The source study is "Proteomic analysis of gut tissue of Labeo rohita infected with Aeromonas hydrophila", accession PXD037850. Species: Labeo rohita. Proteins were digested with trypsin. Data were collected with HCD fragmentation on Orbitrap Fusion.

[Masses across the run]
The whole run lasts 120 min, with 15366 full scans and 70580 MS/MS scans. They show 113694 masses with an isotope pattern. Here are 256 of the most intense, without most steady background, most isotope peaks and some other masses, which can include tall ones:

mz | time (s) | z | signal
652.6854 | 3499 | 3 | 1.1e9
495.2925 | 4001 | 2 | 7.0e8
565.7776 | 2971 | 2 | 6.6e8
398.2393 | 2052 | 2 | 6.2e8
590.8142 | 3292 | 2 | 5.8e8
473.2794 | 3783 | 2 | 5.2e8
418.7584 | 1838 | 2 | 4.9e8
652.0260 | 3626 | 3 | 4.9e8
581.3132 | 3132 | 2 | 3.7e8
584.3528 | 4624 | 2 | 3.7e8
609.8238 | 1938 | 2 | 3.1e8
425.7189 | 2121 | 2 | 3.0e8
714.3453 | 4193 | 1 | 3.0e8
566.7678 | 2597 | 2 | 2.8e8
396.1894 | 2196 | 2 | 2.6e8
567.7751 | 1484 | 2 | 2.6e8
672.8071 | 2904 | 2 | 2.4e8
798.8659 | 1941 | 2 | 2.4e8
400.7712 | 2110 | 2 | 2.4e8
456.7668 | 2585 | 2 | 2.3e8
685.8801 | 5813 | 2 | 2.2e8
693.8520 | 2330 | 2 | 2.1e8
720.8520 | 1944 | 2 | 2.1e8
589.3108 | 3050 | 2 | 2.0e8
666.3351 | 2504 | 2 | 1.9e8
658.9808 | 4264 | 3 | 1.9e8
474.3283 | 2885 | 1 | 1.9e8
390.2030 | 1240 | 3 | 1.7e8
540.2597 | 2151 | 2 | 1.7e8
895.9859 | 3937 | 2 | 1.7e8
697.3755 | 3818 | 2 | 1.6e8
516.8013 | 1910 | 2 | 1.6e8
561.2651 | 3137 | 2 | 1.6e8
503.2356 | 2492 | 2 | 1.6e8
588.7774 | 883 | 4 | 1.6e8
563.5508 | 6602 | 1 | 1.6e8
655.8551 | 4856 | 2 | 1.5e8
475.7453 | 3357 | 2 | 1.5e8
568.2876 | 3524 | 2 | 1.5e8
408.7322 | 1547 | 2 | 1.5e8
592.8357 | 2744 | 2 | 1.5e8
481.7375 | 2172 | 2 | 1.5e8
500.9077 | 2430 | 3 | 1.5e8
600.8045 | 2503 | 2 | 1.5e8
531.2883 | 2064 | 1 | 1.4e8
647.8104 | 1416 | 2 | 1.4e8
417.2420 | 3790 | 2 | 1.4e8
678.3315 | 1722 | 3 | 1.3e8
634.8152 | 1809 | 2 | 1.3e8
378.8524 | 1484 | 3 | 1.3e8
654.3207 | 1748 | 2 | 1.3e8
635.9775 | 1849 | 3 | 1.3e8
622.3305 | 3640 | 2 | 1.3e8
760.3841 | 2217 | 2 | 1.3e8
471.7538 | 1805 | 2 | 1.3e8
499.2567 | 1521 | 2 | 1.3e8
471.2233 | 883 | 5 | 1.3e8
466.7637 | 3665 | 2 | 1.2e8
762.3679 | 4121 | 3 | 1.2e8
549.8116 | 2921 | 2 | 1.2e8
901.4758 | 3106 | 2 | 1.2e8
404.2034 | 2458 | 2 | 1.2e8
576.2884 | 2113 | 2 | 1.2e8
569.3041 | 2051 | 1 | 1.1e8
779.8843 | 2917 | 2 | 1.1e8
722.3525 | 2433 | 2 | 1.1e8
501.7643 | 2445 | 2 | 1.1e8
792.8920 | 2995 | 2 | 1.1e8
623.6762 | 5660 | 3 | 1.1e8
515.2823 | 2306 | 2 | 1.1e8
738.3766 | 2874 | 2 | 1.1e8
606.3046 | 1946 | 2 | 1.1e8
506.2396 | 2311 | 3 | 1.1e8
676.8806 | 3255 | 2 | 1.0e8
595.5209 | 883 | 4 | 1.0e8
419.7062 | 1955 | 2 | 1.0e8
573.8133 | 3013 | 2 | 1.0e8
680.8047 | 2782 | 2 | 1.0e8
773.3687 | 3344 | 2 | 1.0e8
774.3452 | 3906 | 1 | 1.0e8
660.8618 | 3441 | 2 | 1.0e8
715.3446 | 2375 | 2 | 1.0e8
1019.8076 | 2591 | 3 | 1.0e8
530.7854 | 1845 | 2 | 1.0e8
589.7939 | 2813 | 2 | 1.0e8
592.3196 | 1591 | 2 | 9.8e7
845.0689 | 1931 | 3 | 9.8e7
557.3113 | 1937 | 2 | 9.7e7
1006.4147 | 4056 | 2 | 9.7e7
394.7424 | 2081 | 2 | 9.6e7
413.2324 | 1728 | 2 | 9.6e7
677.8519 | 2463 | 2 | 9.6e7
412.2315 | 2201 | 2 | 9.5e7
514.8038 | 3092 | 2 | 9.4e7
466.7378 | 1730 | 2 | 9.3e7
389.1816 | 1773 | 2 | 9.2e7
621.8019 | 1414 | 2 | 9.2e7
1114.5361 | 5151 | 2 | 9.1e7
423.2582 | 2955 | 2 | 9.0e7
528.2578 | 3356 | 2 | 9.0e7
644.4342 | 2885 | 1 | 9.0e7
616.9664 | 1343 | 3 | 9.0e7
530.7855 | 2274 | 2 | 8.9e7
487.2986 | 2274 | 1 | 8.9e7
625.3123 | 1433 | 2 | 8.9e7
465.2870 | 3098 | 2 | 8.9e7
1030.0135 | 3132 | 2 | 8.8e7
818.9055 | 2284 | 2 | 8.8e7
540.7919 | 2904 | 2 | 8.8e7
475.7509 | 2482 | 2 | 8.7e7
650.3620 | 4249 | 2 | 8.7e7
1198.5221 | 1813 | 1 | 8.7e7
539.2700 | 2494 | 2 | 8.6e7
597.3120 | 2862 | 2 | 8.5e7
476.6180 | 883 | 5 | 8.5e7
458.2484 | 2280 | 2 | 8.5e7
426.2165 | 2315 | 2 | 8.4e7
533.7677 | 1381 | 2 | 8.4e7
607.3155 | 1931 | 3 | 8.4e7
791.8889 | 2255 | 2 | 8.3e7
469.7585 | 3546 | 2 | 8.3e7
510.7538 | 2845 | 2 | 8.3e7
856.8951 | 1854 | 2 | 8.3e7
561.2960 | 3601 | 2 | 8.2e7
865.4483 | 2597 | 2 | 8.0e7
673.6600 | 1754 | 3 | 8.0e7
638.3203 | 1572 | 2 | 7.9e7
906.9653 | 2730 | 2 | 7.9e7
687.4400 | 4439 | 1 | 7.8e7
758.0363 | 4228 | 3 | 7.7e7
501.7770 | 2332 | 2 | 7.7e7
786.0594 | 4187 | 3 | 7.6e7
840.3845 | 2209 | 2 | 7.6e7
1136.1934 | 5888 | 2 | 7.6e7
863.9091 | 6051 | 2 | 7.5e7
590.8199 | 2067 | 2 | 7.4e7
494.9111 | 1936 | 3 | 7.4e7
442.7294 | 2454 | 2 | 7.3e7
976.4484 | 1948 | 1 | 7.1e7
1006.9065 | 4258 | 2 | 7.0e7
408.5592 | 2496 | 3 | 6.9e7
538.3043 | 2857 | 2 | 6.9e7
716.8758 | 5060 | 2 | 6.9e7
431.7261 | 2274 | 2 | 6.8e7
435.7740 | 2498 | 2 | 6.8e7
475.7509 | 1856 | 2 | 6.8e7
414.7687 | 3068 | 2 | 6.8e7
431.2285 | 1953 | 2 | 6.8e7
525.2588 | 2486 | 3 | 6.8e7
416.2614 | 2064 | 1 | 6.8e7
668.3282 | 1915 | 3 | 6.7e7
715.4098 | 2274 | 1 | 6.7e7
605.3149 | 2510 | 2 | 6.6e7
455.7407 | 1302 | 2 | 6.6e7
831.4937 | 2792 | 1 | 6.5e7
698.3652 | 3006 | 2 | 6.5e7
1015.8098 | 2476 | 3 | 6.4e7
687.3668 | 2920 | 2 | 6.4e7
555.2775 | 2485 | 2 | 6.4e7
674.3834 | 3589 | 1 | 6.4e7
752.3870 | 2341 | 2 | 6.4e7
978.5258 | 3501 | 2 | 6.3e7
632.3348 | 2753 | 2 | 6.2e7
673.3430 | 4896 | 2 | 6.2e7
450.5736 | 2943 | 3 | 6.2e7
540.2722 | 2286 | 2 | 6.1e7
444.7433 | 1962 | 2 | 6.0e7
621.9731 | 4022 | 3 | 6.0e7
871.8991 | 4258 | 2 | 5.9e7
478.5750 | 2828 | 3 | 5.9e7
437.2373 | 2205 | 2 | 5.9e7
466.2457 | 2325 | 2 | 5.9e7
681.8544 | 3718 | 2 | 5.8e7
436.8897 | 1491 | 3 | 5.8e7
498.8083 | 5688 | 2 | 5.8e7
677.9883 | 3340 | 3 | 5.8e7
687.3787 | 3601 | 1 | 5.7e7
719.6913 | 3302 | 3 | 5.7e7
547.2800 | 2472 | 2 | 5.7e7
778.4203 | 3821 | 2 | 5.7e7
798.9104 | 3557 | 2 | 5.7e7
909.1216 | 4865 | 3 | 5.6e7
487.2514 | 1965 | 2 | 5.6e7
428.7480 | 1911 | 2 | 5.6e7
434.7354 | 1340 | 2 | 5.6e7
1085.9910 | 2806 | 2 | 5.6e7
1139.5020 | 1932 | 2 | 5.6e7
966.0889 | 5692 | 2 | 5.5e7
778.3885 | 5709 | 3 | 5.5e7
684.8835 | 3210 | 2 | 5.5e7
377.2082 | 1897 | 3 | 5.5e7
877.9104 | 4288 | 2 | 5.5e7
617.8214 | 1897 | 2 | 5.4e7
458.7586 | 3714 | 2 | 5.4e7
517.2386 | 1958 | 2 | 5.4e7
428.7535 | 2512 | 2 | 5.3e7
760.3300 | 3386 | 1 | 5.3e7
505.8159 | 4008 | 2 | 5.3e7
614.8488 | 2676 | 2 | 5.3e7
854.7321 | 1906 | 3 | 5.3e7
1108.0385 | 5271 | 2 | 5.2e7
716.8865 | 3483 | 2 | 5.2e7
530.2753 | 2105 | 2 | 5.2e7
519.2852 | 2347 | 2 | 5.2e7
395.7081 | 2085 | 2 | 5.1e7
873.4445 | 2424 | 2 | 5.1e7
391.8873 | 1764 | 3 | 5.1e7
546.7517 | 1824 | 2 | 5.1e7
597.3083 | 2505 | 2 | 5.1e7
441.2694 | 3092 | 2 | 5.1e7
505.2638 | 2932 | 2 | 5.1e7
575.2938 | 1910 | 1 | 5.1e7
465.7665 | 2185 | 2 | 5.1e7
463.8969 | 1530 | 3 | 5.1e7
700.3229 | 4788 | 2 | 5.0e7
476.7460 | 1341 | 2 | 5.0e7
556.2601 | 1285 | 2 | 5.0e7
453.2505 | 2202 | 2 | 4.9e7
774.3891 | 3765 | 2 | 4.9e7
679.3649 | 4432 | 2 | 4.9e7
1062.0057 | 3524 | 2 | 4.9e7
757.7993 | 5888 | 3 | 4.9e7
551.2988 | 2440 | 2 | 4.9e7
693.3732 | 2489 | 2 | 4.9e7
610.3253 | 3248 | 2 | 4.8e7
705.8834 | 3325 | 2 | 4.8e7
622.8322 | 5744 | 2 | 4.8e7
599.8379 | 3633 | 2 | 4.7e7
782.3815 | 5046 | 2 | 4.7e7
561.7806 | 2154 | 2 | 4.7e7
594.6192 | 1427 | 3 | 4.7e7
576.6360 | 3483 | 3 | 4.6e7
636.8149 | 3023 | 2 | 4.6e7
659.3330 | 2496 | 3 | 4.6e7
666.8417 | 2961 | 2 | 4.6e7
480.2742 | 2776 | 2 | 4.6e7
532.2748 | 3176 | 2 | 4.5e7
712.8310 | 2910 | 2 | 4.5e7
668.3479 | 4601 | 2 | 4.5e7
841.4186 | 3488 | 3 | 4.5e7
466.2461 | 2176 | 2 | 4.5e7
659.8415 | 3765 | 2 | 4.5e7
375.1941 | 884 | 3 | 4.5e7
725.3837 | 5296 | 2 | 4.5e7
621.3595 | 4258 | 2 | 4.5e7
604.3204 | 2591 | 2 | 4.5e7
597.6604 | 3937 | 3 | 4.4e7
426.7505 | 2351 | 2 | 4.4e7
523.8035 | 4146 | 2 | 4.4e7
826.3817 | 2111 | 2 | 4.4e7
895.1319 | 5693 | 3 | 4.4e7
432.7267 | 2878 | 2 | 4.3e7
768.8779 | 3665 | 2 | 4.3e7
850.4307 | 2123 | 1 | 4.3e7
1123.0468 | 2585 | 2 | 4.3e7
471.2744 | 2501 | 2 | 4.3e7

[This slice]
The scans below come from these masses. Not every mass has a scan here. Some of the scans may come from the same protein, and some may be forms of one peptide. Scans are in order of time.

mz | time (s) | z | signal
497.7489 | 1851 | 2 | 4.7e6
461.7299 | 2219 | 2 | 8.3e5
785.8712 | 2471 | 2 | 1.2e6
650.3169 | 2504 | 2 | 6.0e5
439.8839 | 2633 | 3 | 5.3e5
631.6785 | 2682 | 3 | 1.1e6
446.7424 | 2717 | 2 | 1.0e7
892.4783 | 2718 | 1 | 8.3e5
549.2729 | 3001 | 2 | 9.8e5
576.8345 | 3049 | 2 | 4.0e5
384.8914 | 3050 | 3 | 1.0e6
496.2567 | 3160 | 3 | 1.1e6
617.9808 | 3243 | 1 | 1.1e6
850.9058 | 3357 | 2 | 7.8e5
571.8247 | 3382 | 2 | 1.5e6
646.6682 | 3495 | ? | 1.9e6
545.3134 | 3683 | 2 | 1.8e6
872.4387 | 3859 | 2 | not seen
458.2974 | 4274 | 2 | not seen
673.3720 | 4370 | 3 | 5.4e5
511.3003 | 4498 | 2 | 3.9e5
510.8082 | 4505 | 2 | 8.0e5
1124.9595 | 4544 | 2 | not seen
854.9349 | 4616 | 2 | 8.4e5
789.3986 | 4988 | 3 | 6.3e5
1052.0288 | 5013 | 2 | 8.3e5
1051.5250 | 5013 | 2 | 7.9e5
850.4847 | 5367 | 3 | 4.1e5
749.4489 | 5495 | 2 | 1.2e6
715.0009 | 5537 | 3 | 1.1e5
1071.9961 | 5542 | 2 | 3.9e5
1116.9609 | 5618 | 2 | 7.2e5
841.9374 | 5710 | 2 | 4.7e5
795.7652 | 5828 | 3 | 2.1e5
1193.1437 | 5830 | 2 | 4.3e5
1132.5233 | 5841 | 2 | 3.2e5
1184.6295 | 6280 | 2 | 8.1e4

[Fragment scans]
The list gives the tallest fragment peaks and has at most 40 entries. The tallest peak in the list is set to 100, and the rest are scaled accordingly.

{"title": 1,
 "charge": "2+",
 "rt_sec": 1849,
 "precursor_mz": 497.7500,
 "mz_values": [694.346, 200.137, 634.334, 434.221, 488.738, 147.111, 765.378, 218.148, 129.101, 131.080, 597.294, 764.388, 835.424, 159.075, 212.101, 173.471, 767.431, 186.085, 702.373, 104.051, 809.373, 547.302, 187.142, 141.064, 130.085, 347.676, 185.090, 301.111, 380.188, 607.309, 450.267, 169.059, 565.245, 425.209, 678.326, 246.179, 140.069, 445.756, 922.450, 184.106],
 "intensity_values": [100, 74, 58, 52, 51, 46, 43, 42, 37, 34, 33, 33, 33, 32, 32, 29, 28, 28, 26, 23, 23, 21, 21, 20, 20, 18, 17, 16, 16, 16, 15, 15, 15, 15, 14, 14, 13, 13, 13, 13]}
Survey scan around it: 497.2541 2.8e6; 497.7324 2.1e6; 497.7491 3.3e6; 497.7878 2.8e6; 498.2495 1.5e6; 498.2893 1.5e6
Best candidate: QTMSISEAK
Confidence in the match: secure, 99%
Protein: Epiplakin-like protein (ROHU_003980, A0A498NQT4)
Ions assigned:
immonium M: 104.051
y1-H2O+: 129.101
y1-NH3+: 130.085
y1+: 147.111
y2-H2O+: 200.137
b2-H2O+: 212.101
y2+: 218.148
y4+: 434.221
parent-H2O++: 488.738
y5+: 547.302
y6+: 634.334
y7+: 765.378

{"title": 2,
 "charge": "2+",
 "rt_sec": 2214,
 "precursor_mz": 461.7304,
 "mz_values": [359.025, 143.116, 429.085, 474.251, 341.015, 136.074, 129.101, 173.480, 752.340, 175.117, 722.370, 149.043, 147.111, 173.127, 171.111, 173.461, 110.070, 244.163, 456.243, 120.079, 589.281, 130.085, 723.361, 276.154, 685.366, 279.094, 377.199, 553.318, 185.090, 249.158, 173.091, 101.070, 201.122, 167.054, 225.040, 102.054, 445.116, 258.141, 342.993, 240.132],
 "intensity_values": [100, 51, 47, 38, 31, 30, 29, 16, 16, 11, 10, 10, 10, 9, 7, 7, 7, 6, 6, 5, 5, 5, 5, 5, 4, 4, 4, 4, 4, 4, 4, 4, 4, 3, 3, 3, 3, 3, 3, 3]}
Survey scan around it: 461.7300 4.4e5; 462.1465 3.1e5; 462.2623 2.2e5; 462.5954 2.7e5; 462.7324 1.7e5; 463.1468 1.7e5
Best candidate: GIYDPTEK
Confidence in the match: secure, 99%
Protein: Epiplakin-like protein (ROHU_003980, A0A498NQT4)
Ions assigned:
immonium E: 102.054
y1-H2O+: 129.101
y1-NH3+: 130.085
immonium Y: 136.074
a2+: 143.116
y1+: 147.111
b2+: 171.111
y2-H2O+: 258.141
y2+: 276.154
y3+: 377.199
y4-H2O+: 456.243
y4+: 474.251
y5+: 589.281
y6+: 752.340

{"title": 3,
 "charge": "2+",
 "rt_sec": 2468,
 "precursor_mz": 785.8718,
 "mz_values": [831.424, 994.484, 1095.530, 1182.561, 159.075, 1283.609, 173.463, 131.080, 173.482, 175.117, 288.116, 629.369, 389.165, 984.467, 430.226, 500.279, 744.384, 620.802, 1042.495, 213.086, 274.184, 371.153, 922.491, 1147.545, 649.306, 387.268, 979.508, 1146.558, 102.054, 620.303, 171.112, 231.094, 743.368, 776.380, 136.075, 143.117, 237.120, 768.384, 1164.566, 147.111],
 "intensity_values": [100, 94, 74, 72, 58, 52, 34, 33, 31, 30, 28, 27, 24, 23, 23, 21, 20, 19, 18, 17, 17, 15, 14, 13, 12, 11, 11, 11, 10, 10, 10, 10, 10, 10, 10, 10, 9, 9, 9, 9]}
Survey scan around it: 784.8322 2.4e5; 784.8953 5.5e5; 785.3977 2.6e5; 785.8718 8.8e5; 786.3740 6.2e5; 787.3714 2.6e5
Best candidate: SAETSTYSDNQIVR
Confidence in the match: secure, 99%
Protein: Epiplakin-like protein (ROHU_003980, A0A498NQT4)
Ions assigned:
immonium E: 102.054
a2+: 131.080
immonium Y: 136.075
b2+: 159.075
y1+: 175.117
internal ET-H2O: 213.086
internal ET: 231.094
y2+: 274.184
b3+: 288.116
b4-H2O+: 371.153
y3+: 387.268
b4+: 389.165
y5+: 629.369
y7+: 831.424
y8+: 994.484
y9+: 1095.530
y10+: 1182.561
y11+: 1283.609

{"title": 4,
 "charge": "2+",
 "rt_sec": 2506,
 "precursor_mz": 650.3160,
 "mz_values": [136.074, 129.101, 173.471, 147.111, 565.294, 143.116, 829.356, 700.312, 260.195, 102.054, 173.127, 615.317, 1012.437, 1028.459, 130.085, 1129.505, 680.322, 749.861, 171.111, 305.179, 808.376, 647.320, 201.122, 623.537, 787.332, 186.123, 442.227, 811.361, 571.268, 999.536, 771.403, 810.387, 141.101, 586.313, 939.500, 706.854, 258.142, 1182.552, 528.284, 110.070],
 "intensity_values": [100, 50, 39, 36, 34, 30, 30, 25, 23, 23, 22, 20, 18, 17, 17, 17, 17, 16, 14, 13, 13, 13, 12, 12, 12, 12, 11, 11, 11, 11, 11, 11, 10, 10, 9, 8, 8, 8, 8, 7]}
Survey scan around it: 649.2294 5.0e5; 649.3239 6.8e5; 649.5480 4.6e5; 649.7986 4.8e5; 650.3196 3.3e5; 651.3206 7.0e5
Best candidate: AVTGYQDPYTGK
Confidence in the match: secure, 99%
Protein: Epiplakin-like protein (ROHU_003980, A0A498NQT4)
Ions assigned:
y1-H2O+: 129.101
y1-NH3+: 130.085
immonium Y: 136.074
a2+: 143.116
y1+: 147.111
b2+: 171.111
internal VT-CO: 173.127
y2-H2O+: 186.123
internal VT: 201.122
internal VTG: 258.142
y3+: 305.179
y5+: 565.294
y6+: 680.322
y7+: 808.376
y9+: 1028.459
y10+: 1129.505

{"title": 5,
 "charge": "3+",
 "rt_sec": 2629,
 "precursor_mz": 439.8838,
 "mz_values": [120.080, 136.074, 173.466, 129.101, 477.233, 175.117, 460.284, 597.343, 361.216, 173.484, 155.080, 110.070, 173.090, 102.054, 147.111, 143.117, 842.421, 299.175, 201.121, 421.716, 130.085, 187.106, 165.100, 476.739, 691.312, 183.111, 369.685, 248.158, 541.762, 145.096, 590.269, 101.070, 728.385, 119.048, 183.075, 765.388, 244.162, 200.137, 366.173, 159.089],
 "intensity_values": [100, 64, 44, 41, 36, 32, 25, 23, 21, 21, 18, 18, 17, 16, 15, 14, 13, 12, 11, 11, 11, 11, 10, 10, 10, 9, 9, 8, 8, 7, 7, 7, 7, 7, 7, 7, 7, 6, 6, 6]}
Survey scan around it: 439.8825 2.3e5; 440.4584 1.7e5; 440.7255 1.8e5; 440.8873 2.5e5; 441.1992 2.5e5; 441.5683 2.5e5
Best candidate: EAFQNMHVSVR
Confidence in the match: secure, 99%
Protein: Epiplakin-like protein (ROHU_003980, A0A498NQT4)
Ions assigned:
immonium Q: 101.070
a1+: 102.054
immonium H: 110.070
immonium F: 120.080
a2+: 173.090
y1+: 175.117
b2-H2O+: 183.075
internal VS: 187.106
y5++: 299.175
y3+: 361.216
y7++: 421.716
y4+: 460.284
y8-H2O++: 476.739
y8-NH3++: 477.233
y5+: 597.343
y6+: 728.385
y7+: 842.421

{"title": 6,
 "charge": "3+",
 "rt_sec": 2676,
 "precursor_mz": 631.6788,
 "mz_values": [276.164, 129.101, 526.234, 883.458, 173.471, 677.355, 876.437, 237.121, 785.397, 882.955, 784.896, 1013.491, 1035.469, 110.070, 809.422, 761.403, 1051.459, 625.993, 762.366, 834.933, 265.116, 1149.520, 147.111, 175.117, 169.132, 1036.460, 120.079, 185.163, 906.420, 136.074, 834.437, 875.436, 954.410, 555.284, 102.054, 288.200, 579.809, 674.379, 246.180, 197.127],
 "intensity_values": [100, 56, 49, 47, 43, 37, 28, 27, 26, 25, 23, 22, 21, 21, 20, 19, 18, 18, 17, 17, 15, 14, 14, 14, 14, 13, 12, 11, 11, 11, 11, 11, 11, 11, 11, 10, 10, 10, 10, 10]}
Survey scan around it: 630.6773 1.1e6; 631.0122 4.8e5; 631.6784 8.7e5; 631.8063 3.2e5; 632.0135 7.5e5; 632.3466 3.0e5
Best candidate: KPVSVQQLHDSGIIDTR
Confidence in the match: secure, 99%
Protein: Epiplakin-like protein (ROHU_003980, A0A498NQT4)
Ions assigned:
immonium H: 110.070
y1+: 175.117
y2+: 276.164
y10-NH3++: 555.284
parent-NH3+++: 625.993
y6+: 674.379
y7+: 761.403
y14++: 784.896
y14++ isotope: 785.397
b15++: 809.422
y15++: 834.437
y15++ isotope: 834.933
y8+: 876.437
y16++: 882.955
y16++ isotope: 883.458
y9+: 1013.491

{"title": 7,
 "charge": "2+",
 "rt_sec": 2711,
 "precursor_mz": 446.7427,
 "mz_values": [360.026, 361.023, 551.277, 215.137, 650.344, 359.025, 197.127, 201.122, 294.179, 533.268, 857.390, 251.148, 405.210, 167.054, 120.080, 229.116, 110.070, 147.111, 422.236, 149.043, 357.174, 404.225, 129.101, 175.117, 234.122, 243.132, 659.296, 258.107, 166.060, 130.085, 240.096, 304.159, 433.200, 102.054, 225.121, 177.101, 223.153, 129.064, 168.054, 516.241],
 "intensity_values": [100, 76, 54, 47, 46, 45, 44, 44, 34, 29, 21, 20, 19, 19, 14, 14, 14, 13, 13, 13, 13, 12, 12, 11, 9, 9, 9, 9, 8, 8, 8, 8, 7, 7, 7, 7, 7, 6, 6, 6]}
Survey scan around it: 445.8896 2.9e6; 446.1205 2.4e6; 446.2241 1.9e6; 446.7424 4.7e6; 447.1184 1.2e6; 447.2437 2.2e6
Best candidate: ELVEQFK
Confidence in the match: secure, 99%
Protein: Epiplakin-like protein (ROHU_003980, A0A498NQT4)
Ions assigned:
a1+: 102.054
immonium F: 120.080
y1-H2O+: 129.101
y1-NH3+: 130.085
y1+: 147.111
a2+: 215.137
b2-H2O+: 225.121
b2+: 243.132
y2+: 294.179
internal VEQ: 357.174
y3-H2O+: 404.225
y3-NH3+: 405.210
y3+: 422.236
y4-H2O+: 533.268
y4+: 551.277
y5+: 650.344

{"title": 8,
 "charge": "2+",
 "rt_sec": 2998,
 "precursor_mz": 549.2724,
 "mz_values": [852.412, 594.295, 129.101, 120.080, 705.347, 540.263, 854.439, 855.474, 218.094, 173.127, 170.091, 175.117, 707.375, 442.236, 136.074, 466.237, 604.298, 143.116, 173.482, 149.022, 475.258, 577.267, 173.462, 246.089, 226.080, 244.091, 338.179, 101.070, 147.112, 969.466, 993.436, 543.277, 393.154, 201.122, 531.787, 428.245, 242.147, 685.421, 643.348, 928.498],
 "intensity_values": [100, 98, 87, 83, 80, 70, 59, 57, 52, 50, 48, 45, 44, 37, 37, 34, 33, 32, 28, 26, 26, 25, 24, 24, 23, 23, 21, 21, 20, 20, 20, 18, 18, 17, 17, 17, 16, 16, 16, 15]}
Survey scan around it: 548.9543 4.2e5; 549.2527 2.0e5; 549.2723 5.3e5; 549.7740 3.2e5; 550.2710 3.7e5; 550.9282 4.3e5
Best candidate: QDFIQQYR
Confidence in the match: secure, 99%
Protein: Epiplakin-like protein (ROHU_003980, A0A498NQT4)
Ions assigned:
a1+: 101.070
immonium F: 120.080
immonium Y: 136.074
y1+: 175.117
b2-H2O+: 226.080
internal IQ: 242.147
b2+: 244.091
y2+: 338.179
y3+: 466.237
parent-H2O++: 540.263
y4-NH3+: 577.267
y4+: 594.295
y5+: 707.375
y6+: 854.439
y7+: 969.466
Apparently also in the isolation window: NMFTEATGAR/2 at m/z 549.26, with b2+ 246.089, b3+ 393.154, y5+ 475.258, y6+ 604.298, y7+ 705.347, y8+ 852.412

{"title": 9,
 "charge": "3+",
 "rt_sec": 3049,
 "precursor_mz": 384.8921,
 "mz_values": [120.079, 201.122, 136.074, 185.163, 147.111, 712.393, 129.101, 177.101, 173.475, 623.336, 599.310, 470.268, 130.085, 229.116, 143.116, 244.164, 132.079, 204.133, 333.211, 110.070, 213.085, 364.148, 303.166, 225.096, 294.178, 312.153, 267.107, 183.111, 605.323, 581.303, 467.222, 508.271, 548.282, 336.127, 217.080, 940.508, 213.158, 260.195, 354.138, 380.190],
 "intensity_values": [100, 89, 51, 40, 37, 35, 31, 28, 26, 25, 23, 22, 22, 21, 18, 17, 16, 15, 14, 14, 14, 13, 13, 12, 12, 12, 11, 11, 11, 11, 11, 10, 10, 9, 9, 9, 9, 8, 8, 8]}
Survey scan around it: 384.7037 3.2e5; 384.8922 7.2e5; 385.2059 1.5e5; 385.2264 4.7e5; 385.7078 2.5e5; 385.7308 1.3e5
Best candidate: VLDIIEHSVK
Confidence in the match: secure, 99%
Protein: Epiplakin-like protein (ROHU_003980, A0A498NQT4)
Ions assigned:
immonium H: 110.070
y1-H2O+: 129.101
y1-NH3+: 130.085
y1+: 147.111
a2+: 185.163
b2+: 213.158
y3+: 333.211
internal EHS-H2O: 336.127
internal EHS: 354.138
internal IEH: 380.190
internal IEHS: 467.222
y4+: 470.268
y5-H2O+: 581.303
y5+: 599.310
y6+: 712.393
y8+: 940.508

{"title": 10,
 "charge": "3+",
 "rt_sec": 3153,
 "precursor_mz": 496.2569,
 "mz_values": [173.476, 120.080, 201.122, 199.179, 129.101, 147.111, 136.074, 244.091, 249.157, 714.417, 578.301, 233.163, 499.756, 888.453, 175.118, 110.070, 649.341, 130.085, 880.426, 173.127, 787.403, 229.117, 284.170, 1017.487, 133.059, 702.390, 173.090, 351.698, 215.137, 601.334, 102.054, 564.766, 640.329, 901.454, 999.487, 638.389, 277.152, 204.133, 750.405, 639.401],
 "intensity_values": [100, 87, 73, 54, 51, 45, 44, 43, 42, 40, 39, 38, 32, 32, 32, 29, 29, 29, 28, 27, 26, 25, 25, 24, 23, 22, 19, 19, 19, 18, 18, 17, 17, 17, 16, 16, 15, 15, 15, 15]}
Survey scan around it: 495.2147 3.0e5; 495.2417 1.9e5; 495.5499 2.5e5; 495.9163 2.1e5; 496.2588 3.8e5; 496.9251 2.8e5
Best candidate: IIDQETFENLHK
Confidence in the match: secure, 99%
Protein: Epiplakin-like protein (ROHU_003980, A0A498NQT4)
Ions assigned:
immonium E: 102.054
immonium H: 110.070
immonium F: 120.080
y1-H2O+: 129.101
y1-NH3+: 130.085
y1+: 147.111
a2+: 199.179
y2+: 284.170
y9-NH3++: 564.766
y5+: 640.329
y6+: 787.403
y7+: 888.453
y8-H2O+: 999.487
y8+: 1017.487

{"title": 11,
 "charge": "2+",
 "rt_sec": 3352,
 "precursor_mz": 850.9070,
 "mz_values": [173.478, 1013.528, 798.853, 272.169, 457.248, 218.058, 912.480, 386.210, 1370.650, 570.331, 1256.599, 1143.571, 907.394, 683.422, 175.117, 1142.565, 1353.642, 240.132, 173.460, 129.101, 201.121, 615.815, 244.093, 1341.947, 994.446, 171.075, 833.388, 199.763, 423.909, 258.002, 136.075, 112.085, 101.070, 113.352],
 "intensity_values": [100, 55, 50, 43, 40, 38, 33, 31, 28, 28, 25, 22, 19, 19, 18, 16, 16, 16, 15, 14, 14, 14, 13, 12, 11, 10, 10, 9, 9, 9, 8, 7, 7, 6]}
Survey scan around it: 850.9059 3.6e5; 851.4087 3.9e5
Best candidate: GC(+57.02)LNNETNDLLANPR
Confidence in the match: secure, 99%
Protein: Epiplakin-like protein (ROHU_003980, A0A498NQT4)
Ions assigned:
immonium R-NH3: 112.085
y1+: 175.117
b2+: 218.058
internal NE: 244.093
y2+: 272.169
y3+: 386.210
y4+: 457.248
y5+: 570.331
y6+: 683.422
y8+: 912.480
y9+: 1013.528
y10+: 1142.565
y10+ isotope: 1143.571
y11+: 1256.599
y12-NH3+: 1353.642
y12+: 1370.650

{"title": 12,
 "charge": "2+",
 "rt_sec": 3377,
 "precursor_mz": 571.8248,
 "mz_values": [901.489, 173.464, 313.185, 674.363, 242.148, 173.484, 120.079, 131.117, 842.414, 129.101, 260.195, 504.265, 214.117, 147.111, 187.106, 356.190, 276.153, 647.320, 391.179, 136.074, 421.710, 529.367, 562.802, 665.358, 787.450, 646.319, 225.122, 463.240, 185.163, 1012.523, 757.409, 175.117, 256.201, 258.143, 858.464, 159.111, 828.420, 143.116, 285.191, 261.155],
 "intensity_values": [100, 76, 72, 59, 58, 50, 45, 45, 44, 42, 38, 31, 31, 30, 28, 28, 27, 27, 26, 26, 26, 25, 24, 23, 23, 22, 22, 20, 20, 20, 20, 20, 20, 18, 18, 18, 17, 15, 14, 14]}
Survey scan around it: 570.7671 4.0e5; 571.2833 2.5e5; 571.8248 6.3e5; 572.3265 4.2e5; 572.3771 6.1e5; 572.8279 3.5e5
Best candidate: LQNLGIIDEK
Confidence in the match: secure, 99%
Protein: Epiplakin-like protein (ROHU_003980, A0A498NQT4)
Ions assigned:
y1-H2O+: 129.101
y1+: 147.111
b2-NH3+: 225.122
b2+: 242.148
y2-H2O+: 258.143
y2+: 276.153
b3+: 356.190
y3+: 391.179
y4+: 504.265
y6+: 674.363
y7+: 787.450
y8+: 901.489
y9-NH3+: 1012.523

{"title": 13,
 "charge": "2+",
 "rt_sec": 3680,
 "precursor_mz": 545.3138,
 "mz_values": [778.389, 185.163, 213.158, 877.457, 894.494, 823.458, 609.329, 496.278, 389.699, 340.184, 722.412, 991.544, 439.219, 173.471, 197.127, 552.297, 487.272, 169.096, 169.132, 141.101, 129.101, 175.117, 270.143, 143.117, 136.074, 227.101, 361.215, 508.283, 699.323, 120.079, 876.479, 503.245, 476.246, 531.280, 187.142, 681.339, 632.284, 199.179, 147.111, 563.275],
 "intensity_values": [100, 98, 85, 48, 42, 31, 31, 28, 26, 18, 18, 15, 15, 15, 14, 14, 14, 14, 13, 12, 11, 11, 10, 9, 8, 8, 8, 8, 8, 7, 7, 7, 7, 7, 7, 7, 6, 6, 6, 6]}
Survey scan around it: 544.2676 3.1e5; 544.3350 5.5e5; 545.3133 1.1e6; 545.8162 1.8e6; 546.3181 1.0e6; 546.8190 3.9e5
Best candidate: VIVPELYEK
Confidence in the match: secure, 99%
Protein: Epiplakin-like protein (ROHU_003980, A0A498NQT4)
Ions assigned:
y1-H2O+: 129.101
immonium Y: 136.074
y1+: 147.111
a2+: 185.163
b2+: 213.158
internal PE: 227.101
internal PEL: 340.184
y6++: 389.699
y3+: 439.219
internal PELY: 503.245
y4+: 552.297
internal PELYE: 632.284
y5+: 681.339
y6+: 778.389
y7+: 877.457
Apparently also in the isolation window: VPATITVSFR/2 at m/z 545.82, with y1+ 175.117, b2+ 197.127, y4+ 508.283, y5+ 609.329, y6+ 722.412, y7+ 823.458, y8+ 894.494, y9+ 991.544

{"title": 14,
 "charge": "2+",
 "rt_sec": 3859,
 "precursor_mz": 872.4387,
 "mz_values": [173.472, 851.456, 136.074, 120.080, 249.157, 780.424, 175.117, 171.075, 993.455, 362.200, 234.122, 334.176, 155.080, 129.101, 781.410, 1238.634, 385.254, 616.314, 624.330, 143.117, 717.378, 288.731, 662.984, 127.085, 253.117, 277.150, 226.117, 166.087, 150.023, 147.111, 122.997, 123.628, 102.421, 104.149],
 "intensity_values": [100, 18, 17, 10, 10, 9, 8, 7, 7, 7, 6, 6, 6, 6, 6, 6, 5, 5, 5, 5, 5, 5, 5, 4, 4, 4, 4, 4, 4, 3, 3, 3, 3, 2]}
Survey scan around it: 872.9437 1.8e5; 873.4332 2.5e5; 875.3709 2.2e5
Best candidate: YLGATNC(+57.02)IAGVYVQSK
Confidence in the match: secure, 99%
Protein: Epiplakin-like protein (ROHU_003980, A0A498NQT4)
Ions assigned:
y1-H2O+: 129.101
immonium Y: 136.074
y1+: 147.111
a2+: 249.157
b2+: 277.150
b3+: 334.176
y3+: 362.200
y5+: 624.330
y7+: 780.424
y8+: 851.456
y11+: 1238.634

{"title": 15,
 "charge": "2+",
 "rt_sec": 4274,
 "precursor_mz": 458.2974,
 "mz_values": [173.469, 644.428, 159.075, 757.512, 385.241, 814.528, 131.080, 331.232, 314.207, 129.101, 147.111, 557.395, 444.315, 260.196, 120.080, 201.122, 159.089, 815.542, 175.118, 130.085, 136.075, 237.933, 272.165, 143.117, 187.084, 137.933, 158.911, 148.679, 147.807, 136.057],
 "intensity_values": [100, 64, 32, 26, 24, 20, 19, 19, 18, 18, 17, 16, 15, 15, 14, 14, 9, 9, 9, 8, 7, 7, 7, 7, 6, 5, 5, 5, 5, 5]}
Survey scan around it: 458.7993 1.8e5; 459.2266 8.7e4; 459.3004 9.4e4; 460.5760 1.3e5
Best candidate: TGLSLLALK
Confidence in the match: secure, 99%
Protein: a variant or close relative of Epiplakin-like protein (ROHU_003980, A0A498NQT4)
Ions assigned:
y1-H2O+: 129.101
y1-NH3+: 130.085
a2+: 131.080
y1+: 147.111
b2+: 159.075
internal LS: 201.122
y2+: 260.196
y3-NH3+: 314.207
y3+: 331.232
internal SLLA: 385.241
y4+: 444.315
y5+: 557.395
y6+: 644.428
y7+: 757.512
y8+: 814.528

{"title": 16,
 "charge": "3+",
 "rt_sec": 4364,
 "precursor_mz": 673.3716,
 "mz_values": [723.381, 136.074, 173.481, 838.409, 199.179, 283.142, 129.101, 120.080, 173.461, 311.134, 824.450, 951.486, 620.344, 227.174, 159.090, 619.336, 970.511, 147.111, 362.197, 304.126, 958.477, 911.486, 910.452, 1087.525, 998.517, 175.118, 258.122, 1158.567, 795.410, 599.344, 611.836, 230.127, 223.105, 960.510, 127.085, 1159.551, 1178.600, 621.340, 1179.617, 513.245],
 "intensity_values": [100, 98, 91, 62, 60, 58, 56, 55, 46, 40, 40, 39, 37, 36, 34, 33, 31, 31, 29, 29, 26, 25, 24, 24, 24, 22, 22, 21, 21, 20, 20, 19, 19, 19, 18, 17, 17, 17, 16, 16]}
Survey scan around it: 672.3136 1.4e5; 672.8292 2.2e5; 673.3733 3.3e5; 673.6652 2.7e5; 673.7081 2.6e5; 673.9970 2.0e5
Best candidate: LLEAQIATGGIIDPINSHR
Confidence in the match: probable, 90%
Protein: Epiplakin-like protein (ROHU_003980, A0A498NQT4)
Ions assigned:
y1+: 175.118
a2+: 199.179
b2+: 227.174
y6++: 362.197
y4+: 513.245
y6+: 723.381
y7+: 838.409
y8+: 951.486
y11+: 1178.600

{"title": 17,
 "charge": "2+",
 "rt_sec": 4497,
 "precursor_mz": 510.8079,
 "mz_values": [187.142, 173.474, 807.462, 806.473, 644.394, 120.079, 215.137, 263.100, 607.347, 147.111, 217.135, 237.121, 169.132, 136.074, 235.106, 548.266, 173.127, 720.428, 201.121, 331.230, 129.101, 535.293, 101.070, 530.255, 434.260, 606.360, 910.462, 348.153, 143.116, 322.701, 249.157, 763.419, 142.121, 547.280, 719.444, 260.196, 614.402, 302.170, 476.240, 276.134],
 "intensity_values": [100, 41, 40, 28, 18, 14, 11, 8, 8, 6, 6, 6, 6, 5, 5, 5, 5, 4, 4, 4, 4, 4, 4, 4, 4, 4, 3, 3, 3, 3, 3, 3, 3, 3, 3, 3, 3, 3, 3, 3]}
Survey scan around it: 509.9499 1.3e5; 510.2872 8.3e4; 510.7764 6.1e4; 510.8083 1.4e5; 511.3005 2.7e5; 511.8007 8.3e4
Best candidate: TISLFQALK
Confidence in the match: secure, 99%
Protein: Epiplakin-like protein (ROHU_003980, A0A498NQT4)
Ions assigned:
immonium Q: 101.070
immonium F: 120.079
y1-H2O+: 129.101
y1+: 147.111
internal IS-CO: 173.127
a2+: 187.142
internal IS: 201.121
b2+: 215.137
y2+: 260.196
internal FQ: 276.134
b3+: 302.170
y3+: 331.230
y5+: 606.360
y6+: 719.444
y7+: 806.473

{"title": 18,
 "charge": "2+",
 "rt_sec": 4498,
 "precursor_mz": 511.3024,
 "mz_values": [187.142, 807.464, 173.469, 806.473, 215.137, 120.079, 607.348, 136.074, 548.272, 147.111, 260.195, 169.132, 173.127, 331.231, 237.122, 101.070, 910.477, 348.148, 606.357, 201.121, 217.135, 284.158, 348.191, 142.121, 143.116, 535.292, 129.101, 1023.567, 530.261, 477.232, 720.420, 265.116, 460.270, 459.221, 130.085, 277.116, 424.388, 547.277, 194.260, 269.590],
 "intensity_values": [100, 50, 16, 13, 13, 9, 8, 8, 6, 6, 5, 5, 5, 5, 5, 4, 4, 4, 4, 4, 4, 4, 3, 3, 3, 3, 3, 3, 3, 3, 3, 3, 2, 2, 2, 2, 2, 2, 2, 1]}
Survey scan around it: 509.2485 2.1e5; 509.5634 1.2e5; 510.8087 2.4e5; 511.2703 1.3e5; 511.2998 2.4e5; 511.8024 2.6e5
Best candidate: TISIFEAIK
Confidence in the match: secure, 99%
Protein: Epiplakin-like protein (ROHU_003980, A0A498NQT4)
Ions assigned:
immonium F: 120.079
y1-H2O+: 129.101
y1-NH3+: 130.085
y1+: 147.111
internal IS-CO: 173.127
a2+: 187.142
internal IS: 201.121
b2+: 215.137
y2+: 260.195
internal FE: 277.116
b3-H2O+: 284.158
y3+: 331.231
internal SIF: 348.191
y4+: 460.270
internal SIFE: 477.232
y5+: 607.348
y6+: 720.420
y7+: 807.464

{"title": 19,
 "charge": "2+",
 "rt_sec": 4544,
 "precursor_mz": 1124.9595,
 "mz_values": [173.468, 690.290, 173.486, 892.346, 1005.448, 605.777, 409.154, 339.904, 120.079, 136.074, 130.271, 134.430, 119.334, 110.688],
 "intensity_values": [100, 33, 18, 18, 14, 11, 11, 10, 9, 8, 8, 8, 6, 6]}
Best candidate: GYFDEEM(+15.99)NEILSDPDDDTK
Confidence in the match: uncertain, 60%
Protein: Epiplakin-like protein (ROHU_003980, A0A498NQT4), if the peptide is right
Ions assigned:
immonium F: 120.079
immonium Y: 136.074
y6+: 690.290
y8+: 892.346
y9+: 1005.448

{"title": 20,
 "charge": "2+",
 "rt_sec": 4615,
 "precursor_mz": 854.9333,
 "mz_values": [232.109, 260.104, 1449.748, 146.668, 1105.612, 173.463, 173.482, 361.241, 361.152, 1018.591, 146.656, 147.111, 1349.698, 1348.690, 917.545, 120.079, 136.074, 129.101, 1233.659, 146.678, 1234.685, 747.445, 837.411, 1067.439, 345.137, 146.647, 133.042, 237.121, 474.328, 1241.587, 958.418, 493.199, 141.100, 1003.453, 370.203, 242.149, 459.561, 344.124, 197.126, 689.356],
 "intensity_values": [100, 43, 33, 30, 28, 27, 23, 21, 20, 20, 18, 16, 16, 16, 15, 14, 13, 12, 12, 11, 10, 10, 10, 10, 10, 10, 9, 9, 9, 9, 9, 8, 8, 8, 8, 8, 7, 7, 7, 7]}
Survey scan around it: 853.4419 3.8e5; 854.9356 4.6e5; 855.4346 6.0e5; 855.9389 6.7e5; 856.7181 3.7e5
Best candidate: C(+57.02)VTDQSTGLC(+57.02)LLTIK
Confidence in the match: secure, 99%
Protein: Epiplakin-like protein (ROHU_003980, A0A498NQT4)
Ions assigned:
y1-H2O+: 129.101
a1+: 133.042
y1+: 147.111
a2+: 232.109
b2+: 260.104
internal TDQ: 345.137
b3+: 361.152
y3+: 361.241
y4+: 474.328
y6+: 747.445
y8+: 917.545
y9+: 1018.591
y10+: 1105.612
y11+: 1233.659
y12+: 1348.690
y12+ isotope: 1349.698
y13+: 1449.748

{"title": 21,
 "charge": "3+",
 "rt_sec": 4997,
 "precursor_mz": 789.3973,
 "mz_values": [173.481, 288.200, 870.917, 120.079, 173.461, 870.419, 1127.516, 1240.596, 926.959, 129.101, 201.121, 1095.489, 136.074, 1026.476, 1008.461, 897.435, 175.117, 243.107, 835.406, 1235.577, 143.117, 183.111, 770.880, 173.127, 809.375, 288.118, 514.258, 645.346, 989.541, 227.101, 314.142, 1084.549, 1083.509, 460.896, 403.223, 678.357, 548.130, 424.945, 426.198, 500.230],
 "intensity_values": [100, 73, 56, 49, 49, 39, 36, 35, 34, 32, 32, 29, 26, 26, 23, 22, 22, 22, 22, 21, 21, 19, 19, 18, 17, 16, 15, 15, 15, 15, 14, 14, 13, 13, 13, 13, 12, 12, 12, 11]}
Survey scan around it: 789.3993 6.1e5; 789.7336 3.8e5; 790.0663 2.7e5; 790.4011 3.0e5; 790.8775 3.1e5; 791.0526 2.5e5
Best candidate: VTANQLAEADIITEHDLEDLR
Confidence in the match: secure, 99%
Protein: Epiplakin-like protein (ROHU_003980, A0A498NQT4)
Ions assigned:
a2+: 173.127
y1+: 175.117
b2-H2O+: 183.111
b2+: 201.121
internal NQ: 243.107
y2+: 288.200
internal ANQ: 314.142
y3+: 403.223
b5+: 514.258
y5+: 645.346
y15++: 870.419
y15++ isotope: 870.917
y7+: 897.435
y16++: 926.959
y8-H2O+: 1008.461
y8+: 1026.476
y9+: 1127.516
y10+: 1240.596

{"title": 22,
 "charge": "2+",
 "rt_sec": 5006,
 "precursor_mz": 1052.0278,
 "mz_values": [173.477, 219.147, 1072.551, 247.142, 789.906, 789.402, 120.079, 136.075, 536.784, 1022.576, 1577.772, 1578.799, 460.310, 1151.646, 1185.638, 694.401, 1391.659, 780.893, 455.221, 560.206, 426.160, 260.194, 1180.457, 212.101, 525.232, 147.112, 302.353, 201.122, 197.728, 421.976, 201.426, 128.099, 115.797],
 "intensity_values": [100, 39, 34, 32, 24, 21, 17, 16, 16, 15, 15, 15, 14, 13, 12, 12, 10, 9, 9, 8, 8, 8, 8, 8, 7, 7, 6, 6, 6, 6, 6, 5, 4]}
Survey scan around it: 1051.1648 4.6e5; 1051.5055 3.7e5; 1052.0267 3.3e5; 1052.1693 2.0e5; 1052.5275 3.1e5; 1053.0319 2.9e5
Best candidate: VFYDPNSQENLTYASLIK as its M+1 isotope
Confidence in the match: probable, 90%
Protein: Epiplakin-like protein (ROHU_003980, A0A498NQT4)
Ions assigned:
immonium F: 120.079
immonium Y: 136.075
y1+: 147.112
internal SL: 201.122
internal PN: 212.101
a2+: 219.147
b2+: 247.142
y2+: 260.194
internal FYD: 426.160
y4+: 460.310
b4+: 525.232
y6+: 694.401
y14-NH3++: 780.893
y14++: 789.402
y14++ isotope: 789.906
y9+: 1022.576
y14+: 1577.772

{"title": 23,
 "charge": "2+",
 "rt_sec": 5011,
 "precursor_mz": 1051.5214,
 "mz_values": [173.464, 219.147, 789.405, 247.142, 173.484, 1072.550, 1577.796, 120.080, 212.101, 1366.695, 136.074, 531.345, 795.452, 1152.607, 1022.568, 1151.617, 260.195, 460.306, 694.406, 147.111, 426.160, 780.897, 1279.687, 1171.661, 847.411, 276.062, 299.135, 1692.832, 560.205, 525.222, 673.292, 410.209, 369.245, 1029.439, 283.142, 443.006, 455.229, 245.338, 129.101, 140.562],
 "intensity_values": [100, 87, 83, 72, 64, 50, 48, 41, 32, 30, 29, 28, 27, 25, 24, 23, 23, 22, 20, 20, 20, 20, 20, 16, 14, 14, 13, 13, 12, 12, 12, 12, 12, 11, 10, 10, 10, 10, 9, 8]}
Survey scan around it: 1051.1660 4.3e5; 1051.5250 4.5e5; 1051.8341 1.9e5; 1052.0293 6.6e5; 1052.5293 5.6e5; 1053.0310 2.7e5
Best candidate: VFYDPNSQENLTYASLIK
Confidence in the match: secure, 99%
Protein: Epiplakin-like protein (ROHU_003980, A0A498NQT4)
Ions assigned:
immonium F: 120.080
y1-H2O+: 129.101
immonium Y: 136.074
y1+: 147.111
internal PN: 212.101
a2+: 219.147
b2+: 247.142
y2+: 260.195
internal PNS: 299.135
b3+: 410.209
internal FYD: 426.160
y4+: 460.306
b4+: 525.222
y5+: 531.345
y6+: 694.406
y14-NH3++: 780.897
y14++: 789.405
y7+: 795.452
y9+: 1022.568
y10+: 1151.617
y11+: 1279.687
y12+: 1366.695
y14+: 1577.796
y15+: 1692.832

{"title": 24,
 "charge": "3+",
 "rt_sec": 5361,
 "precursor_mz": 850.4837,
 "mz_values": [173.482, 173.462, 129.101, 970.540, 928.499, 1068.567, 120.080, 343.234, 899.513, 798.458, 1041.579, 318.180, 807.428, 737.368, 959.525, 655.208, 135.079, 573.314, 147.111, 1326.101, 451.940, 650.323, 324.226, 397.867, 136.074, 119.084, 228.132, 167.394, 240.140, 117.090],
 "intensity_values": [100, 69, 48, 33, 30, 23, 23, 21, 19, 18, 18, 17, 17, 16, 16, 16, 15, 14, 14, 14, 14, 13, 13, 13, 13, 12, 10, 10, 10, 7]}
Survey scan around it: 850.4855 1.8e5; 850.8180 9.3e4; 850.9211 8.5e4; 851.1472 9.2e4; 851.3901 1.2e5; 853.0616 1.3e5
Best candidate: LLKPGTC(+57.02)LALLEAQAATGGIIDPVK
Confidence in the match: probable, 90%
Protein: Epiplakin-like protein (ROHU_003980, A0A498NQT4)
Ions assigned:
y1-H2O+: 129.101
y1+: 147.111
y3+: 343.234
y8+: 798.458
y9+: 899.513
y10+: 970.540
y11+: 1041.579

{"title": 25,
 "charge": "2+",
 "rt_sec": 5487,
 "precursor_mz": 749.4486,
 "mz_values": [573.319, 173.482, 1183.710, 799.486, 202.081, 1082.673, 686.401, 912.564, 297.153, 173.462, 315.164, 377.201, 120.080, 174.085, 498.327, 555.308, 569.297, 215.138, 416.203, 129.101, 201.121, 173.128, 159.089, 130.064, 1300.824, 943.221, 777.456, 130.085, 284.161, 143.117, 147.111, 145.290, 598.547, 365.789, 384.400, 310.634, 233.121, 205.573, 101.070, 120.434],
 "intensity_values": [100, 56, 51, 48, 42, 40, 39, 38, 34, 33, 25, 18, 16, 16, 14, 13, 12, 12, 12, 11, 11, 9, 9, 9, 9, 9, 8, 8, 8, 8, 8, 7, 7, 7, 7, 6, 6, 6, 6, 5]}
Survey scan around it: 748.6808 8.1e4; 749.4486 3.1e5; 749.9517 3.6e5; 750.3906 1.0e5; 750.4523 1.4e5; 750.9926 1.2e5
Best candidate: NSITGLLLLPVTEK
Confidence in the match: secure, 99%
Protein: Epiplakin-like protein (ROHU_003980, A0A498NQT4)
Ions assigned:
y1-H2O+: 129.101
y1-NH3+: 130.085
y1+: 147.111
internal SI-CO: 173.128
a2+: 174.085
internal SI: 201.121
b2+: 202.081
internal IT: 215.138
b3-H2O+: 297.153
b3+: 315.164
y3+: 377.201
y5-H2O+: 555.308
y5+: 573.319
y6+: 686.401
y7+: 799.486
y8+: 912.564
y10+: 1082.673
y11+: 1183.710

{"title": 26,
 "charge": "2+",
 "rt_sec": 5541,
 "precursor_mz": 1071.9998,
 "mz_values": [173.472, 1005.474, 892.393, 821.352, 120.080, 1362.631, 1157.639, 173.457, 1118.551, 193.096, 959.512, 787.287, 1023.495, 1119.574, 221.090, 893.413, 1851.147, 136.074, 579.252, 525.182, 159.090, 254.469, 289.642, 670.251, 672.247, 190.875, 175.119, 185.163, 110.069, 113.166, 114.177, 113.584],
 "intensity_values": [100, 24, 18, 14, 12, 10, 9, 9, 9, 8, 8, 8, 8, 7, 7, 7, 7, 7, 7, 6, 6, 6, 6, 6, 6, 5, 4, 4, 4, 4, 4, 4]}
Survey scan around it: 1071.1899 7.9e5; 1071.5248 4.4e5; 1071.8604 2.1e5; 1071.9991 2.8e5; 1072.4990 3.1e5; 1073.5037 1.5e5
Best candidate: GYFDADLNEILANQTDDTK
Confidence in the match: probable, 90%
Protein: Epiplakin-like protein (ROHU_003980, A0A498NQT4)
Ions assigned:
immonium F: 120.080
immonium Y: 136.074
a2+: 193.096
b2+: 221.090
y5+: 579.252
y7+: 821.352
y8+: 892.393
y9+: 1005.474
y10+: 1118.551

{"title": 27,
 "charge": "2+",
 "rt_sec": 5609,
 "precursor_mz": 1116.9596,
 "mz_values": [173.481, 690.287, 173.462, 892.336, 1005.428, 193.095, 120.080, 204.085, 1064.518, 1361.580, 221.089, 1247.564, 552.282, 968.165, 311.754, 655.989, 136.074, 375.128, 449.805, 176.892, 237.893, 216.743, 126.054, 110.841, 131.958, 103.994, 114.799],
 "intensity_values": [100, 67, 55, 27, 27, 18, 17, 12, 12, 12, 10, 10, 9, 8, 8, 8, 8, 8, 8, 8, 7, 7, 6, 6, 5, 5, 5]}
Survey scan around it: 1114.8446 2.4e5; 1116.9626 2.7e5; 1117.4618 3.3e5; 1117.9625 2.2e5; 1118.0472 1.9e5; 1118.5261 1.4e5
Best candidate: GYFDEEMNEILSDPDDDTK
Confidence in the match: probable, 90%
Protein: Epiplakin-like protein (ROHU_003980, A0A498NQT4)
Ions assigned:
immonium F: 120.080
immonium Y: 136.074
a2+: 193.095
b2+: 221.089
internal EMN: 375.128
y6+: 690.287
y8+: 892.336
y9+: 1005.428
y11+: 1247.564
y12+: 1361.580

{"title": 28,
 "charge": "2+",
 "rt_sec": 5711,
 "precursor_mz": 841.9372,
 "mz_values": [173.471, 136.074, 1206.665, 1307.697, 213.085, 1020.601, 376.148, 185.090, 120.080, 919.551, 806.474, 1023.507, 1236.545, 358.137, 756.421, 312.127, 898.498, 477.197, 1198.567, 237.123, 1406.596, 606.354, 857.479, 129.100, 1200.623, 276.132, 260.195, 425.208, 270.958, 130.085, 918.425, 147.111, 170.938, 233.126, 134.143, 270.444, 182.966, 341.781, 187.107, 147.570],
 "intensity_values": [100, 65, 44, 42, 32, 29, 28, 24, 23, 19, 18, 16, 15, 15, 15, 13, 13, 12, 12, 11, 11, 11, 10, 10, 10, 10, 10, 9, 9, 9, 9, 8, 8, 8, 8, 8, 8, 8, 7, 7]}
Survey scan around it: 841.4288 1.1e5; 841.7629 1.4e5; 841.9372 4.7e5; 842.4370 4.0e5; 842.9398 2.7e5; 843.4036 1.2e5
Against scan 17, the neutral mass is about 662.26 Da heavier. Recurring here: that scan's y1+, y2+, y5+ and y7+.
Best candidate: DPYTGETISLFQALK
Confidence in the match: secure, 99%
Protein: Epiplakin-like protein (ROHU_003980, A0A498NQT4)
Ions assigned:
immonium F: 120.080
y1-H2O+: 129.100
y1-NH3+: 130.085
immonium Y: 136.074
y1+: 147.111
a2+: 185.090
b2+: 213.085
y2+: 260.195
internal FQ: 276.132
b3-H2O+: 358.137
b3+: 376.148
b4+: 477.197
y5+: 606.354
y7+: 806.474
y8+: 919.551
y9+: 1020.601
y11+: 1206.665
y12+: 1307.697

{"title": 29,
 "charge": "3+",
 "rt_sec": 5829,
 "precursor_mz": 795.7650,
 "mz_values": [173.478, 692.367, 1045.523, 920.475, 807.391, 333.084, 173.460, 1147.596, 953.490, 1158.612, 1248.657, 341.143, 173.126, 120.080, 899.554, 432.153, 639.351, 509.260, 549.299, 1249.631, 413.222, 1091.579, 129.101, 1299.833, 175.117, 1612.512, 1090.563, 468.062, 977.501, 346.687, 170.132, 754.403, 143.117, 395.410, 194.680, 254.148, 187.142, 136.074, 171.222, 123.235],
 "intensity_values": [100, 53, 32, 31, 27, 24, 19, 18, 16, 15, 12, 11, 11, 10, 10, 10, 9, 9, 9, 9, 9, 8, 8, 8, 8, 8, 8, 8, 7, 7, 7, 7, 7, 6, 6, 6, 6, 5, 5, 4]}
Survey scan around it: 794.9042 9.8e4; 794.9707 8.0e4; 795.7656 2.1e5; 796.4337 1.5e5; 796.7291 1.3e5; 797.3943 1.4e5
Best candidate: QGLNLLDAQLATGGIIDPIGSYR
Confidence in the match: probable, 90%
Protein: Epiplakin-like protein (ROHU_003980, A0A498NQT4)
Ions assigned:
immonium Y: 136.074
y1+: 175.117
y6++: 346.687
b5-NH3+: 509.260
y6+: 692.367
b7+: 754.403
y7+: 807.391
y8+: 920.475
b9+: 953.490
y10+: 1090.563
y21-H2O++: 1091.579
y11+: 1147.596
y12+: 1248.657

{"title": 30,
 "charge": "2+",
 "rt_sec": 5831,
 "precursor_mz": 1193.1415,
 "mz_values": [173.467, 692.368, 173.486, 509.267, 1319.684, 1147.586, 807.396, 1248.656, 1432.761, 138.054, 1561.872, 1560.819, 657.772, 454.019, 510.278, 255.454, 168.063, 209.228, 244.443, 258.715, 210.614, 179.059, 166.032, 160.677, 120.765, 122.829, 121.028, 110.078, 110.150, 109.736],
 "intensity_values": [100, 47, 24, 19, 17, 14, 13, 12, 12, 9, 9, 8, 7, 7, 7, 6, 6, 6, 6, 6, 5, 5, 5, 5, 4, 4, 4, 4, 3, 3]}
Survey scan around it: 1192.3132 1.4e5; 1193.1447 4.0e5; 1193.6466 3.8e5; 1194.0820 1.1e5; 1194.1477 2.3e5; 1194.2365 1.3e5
The same neutral mass as scan 29, in a different charge state and at about the same time. Recurring here: that scan's y6+, y7+, y11+ and y12+.
Best candidate: QGLNLLDAQLATGGIIDPIGSYR
Confidence in the match: probable, 90%
Protein: Epiplakin-like protein (ROHU_003980, A0A498NQT4)
Ions assigned:
b5-NH3+: 509.267
y6+: 692.368
y7+: 807.396
y11+: 1147.586
y12+: 1248.656
y13+: 1319.684
y14+: 1432.761
y15+: 1560.819
b16-NH3+: 1561.872

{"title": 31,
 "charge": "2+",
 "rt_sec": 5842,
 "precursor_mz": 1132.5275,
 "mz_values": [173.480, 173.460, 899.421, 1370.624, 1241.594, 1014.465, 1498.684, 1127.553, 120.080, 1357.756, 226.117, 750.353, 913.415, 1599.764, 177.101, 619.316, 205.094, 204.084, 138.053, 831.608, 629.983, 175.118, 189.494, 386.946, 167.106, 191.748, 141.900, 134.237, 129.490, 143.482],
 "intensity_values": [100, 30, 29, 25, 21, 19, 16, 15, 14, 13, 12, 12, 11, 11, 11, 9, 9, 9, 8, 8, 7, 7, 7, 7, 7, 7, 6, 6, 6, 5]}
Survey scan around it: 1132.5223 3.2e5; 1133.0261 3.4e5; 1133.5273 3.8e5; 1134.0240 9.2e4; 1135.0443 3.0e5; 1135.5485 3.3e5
Best candidate: GFFDPTTQENLTYMEMLAR
Confidence in the match: secure, 99%
Protein: Epiplakin-like protein (ROHU_003980, A0A498NQT4)
Ions assigned:
immonium F: 120.080
y1+: 175.118
a2+: 177.101
b2+: 205.094
y5+: 619.316
y6+: 750.353
y15++: 899.421
y7+: 913.415
y8+: 1014.465
y9+: 1127.553
y10+: 1241.594
y11+: 1370.624
y12+: 1498.684
y13+: 1599.764

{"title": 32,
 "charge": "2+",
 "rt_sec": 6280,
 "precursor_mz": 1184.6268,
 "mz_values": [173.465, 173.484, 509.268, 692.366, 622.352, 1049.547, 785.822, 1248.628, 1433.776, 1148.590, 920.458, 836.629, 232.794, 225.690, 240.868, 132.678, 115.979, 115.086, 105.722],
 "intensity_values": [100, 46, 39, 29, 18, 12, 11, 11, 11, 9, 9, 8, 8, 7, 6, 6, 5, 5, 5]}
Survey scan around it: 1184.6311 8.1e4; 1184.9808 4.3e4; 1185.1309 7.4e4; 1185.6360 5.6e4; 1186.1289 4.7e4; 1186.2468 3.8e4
Best candidate: (-17.03)-QGLNLLDAQLATGGIIDPIGSYR
Confidence in the match: uncertain, 60%
Protein: Epiplakin-like protein (ROHU_003980, A0A498NQT4), if the peptide is right
Ions assigned:
b5+: 509.268
b6+: 622.352
y6+: 692.366
b10+: 1049.547

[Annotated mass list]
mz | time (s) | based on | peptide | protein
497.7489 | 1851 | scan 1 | QTMSISEAK | Epiplakin-like protein (A0A498NQT4)
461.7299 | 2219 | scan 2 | GIYDPTEK | Epiplakin-like protein (A0A498NQT4)
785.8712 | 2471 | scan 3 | SAETSTYSDNQIVR | Epiplakin-like protein (A0A498NQT4)
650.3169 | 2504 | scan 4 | AVTGYQDPYTGK | Epiplakin-like protein (A0A498NQT4)
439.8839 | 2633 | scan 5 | EAFQNMHVSVR | Epiplakin-like protein (A0A498NQT4)
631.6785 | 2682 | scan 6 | KPVSVQQLHDSGIIDTR | Epiplakin-like protein (A0A498NQT4)
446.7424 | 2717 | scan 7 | ELVEQFK | Epiplakin-like protein (A0A498NQT4)
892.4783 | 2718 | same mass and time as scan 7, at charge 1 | ELVEQFK | Epiplakin-like protein (A0A498NQT4)
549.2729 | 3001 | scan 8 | QDFIQQYR | Epiplakin-like protein (A0A498NQT4)
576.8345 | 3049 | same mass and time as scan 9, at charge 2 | VLDIIEHSVK | Epiplakin-like protein (A0A498NQT4)
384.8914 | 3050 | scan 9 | VLDIIEHSVK | Epiplakin-like protein (A0A498NQT4)
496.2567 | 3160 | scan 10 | IIDQETFENLHK | Epiplakin-like protein (A0A498NQT4)
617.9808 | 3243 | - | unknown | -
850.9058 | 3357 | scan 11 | GC(+57.02)LNNETNDLLANPR | Epiplakin-like protein (A0A498NQT4)
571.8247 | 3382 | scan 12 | LQNLGIIDEK | Epiplakin-like protein (A0A498NQT4)
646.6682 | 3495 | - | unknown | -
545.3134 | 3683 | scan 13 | VIVPELYEK | Epiplakin-like protein (A0A498NQT4)
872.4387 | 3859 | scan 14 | YLGATNC(+57.02)IAGVYVQSK | Epiplakin-like protein (A0A498NQT4)
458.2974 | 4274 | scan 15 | TGLSLLALK | a variant or close relative of Epiplakin-like protein (A0A498NQT4)
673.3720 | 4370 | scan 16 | LLEAQIATGGIIDPINSHR | Epiplakin-like protein (A0A498NQT4)
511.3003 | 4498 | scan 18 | TISIFEAIK | Epiplakin-like protein (A0A498NQT4)
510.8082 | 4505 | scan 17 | TISLFQALK | Epiplakin-like protein (A0A498NQT4)
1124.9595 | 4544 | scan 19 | GYFDEEM(+15.99)NEILSDPDDDTK (uncertain) | Epiplakin-like protein (A0A498NQT4), if the peptide is right
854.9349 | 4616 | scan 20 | C(+57.02)VTDQSTGLC(+57.02)LLTIK | Epiplakin-like protein (A0A498NQT4)
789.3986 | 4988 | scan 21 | VTANQLAEADIITEHDLEDLR | Epiplakin-like protein (A0A498NQT4)
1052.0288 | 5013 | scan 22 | VFYDPNSQENLTYASLIK as its M+1 isotope | Epiplakin-like protein (A0A498NQT4)
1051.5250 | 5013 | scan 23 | VFYDPNSQENLTYASLIK | Epiplakin-like protein (A0A498NQT4)
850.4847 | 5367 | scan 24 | LLKPGTC(+57.02)LALLEAQAATGGIIDPVK | Epiplakin-like protein (A0A498NQT4)
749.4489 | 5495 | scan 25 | NSITGLLLLPVTEK | Epiplakin-like protein (A0A498NQT4)
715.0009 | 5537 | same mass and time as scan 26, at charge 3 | GYFDADLNEILANQTDDTK | Epiplakin-like protein (A0A498NQT4)
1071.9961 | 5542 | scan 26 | GYFDADLNEILANQTDDTK | Epiplakin-like protein (A0A498NQT4)
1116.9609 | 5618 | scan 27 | GYFDEEMNEILSDPDDDTK | Epiplakin-like protein (A0A498NQT4)
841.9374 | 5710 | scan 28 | DPYTGETISLFQALK | Epiplakin-like protein (A0A498NQT4)
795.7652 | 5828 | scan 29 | QGLNLLDAQLATGGIIDPIGSYR | Epiplakin-like protein (A0A498NQT4)
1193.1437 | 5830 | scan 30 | QGLNLLDAQLATGGIIDPIGSYR | Epiplakin-like protein (A0A498NQT4)
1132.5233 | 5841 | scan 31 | GFFDPTTQENLTYMEMLAR | Epiplakin-like protein (A0A498NQT4)
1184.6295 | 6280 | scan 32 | (-17.03)-QGLNLLDAQLATGGIIDPIGSYR (uncertain) | Epiplakin-like protein (A0A498NQT4), if the peptide is right

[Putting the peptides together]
- Scans 1, 2, 3, 4, 5, 6, 7, 8, 9, 10, 11, 12, 13, 14, 15, 16, 17, 18, 20, 21, 22, 23, 24, 25, 26, 27, 28, 29, 30 and 31: 28 peptides of Epiplakin-like protein (ROHU_003980, A0A498NQT4) or of its close relatives. Scans 19 and 32 may belong here too.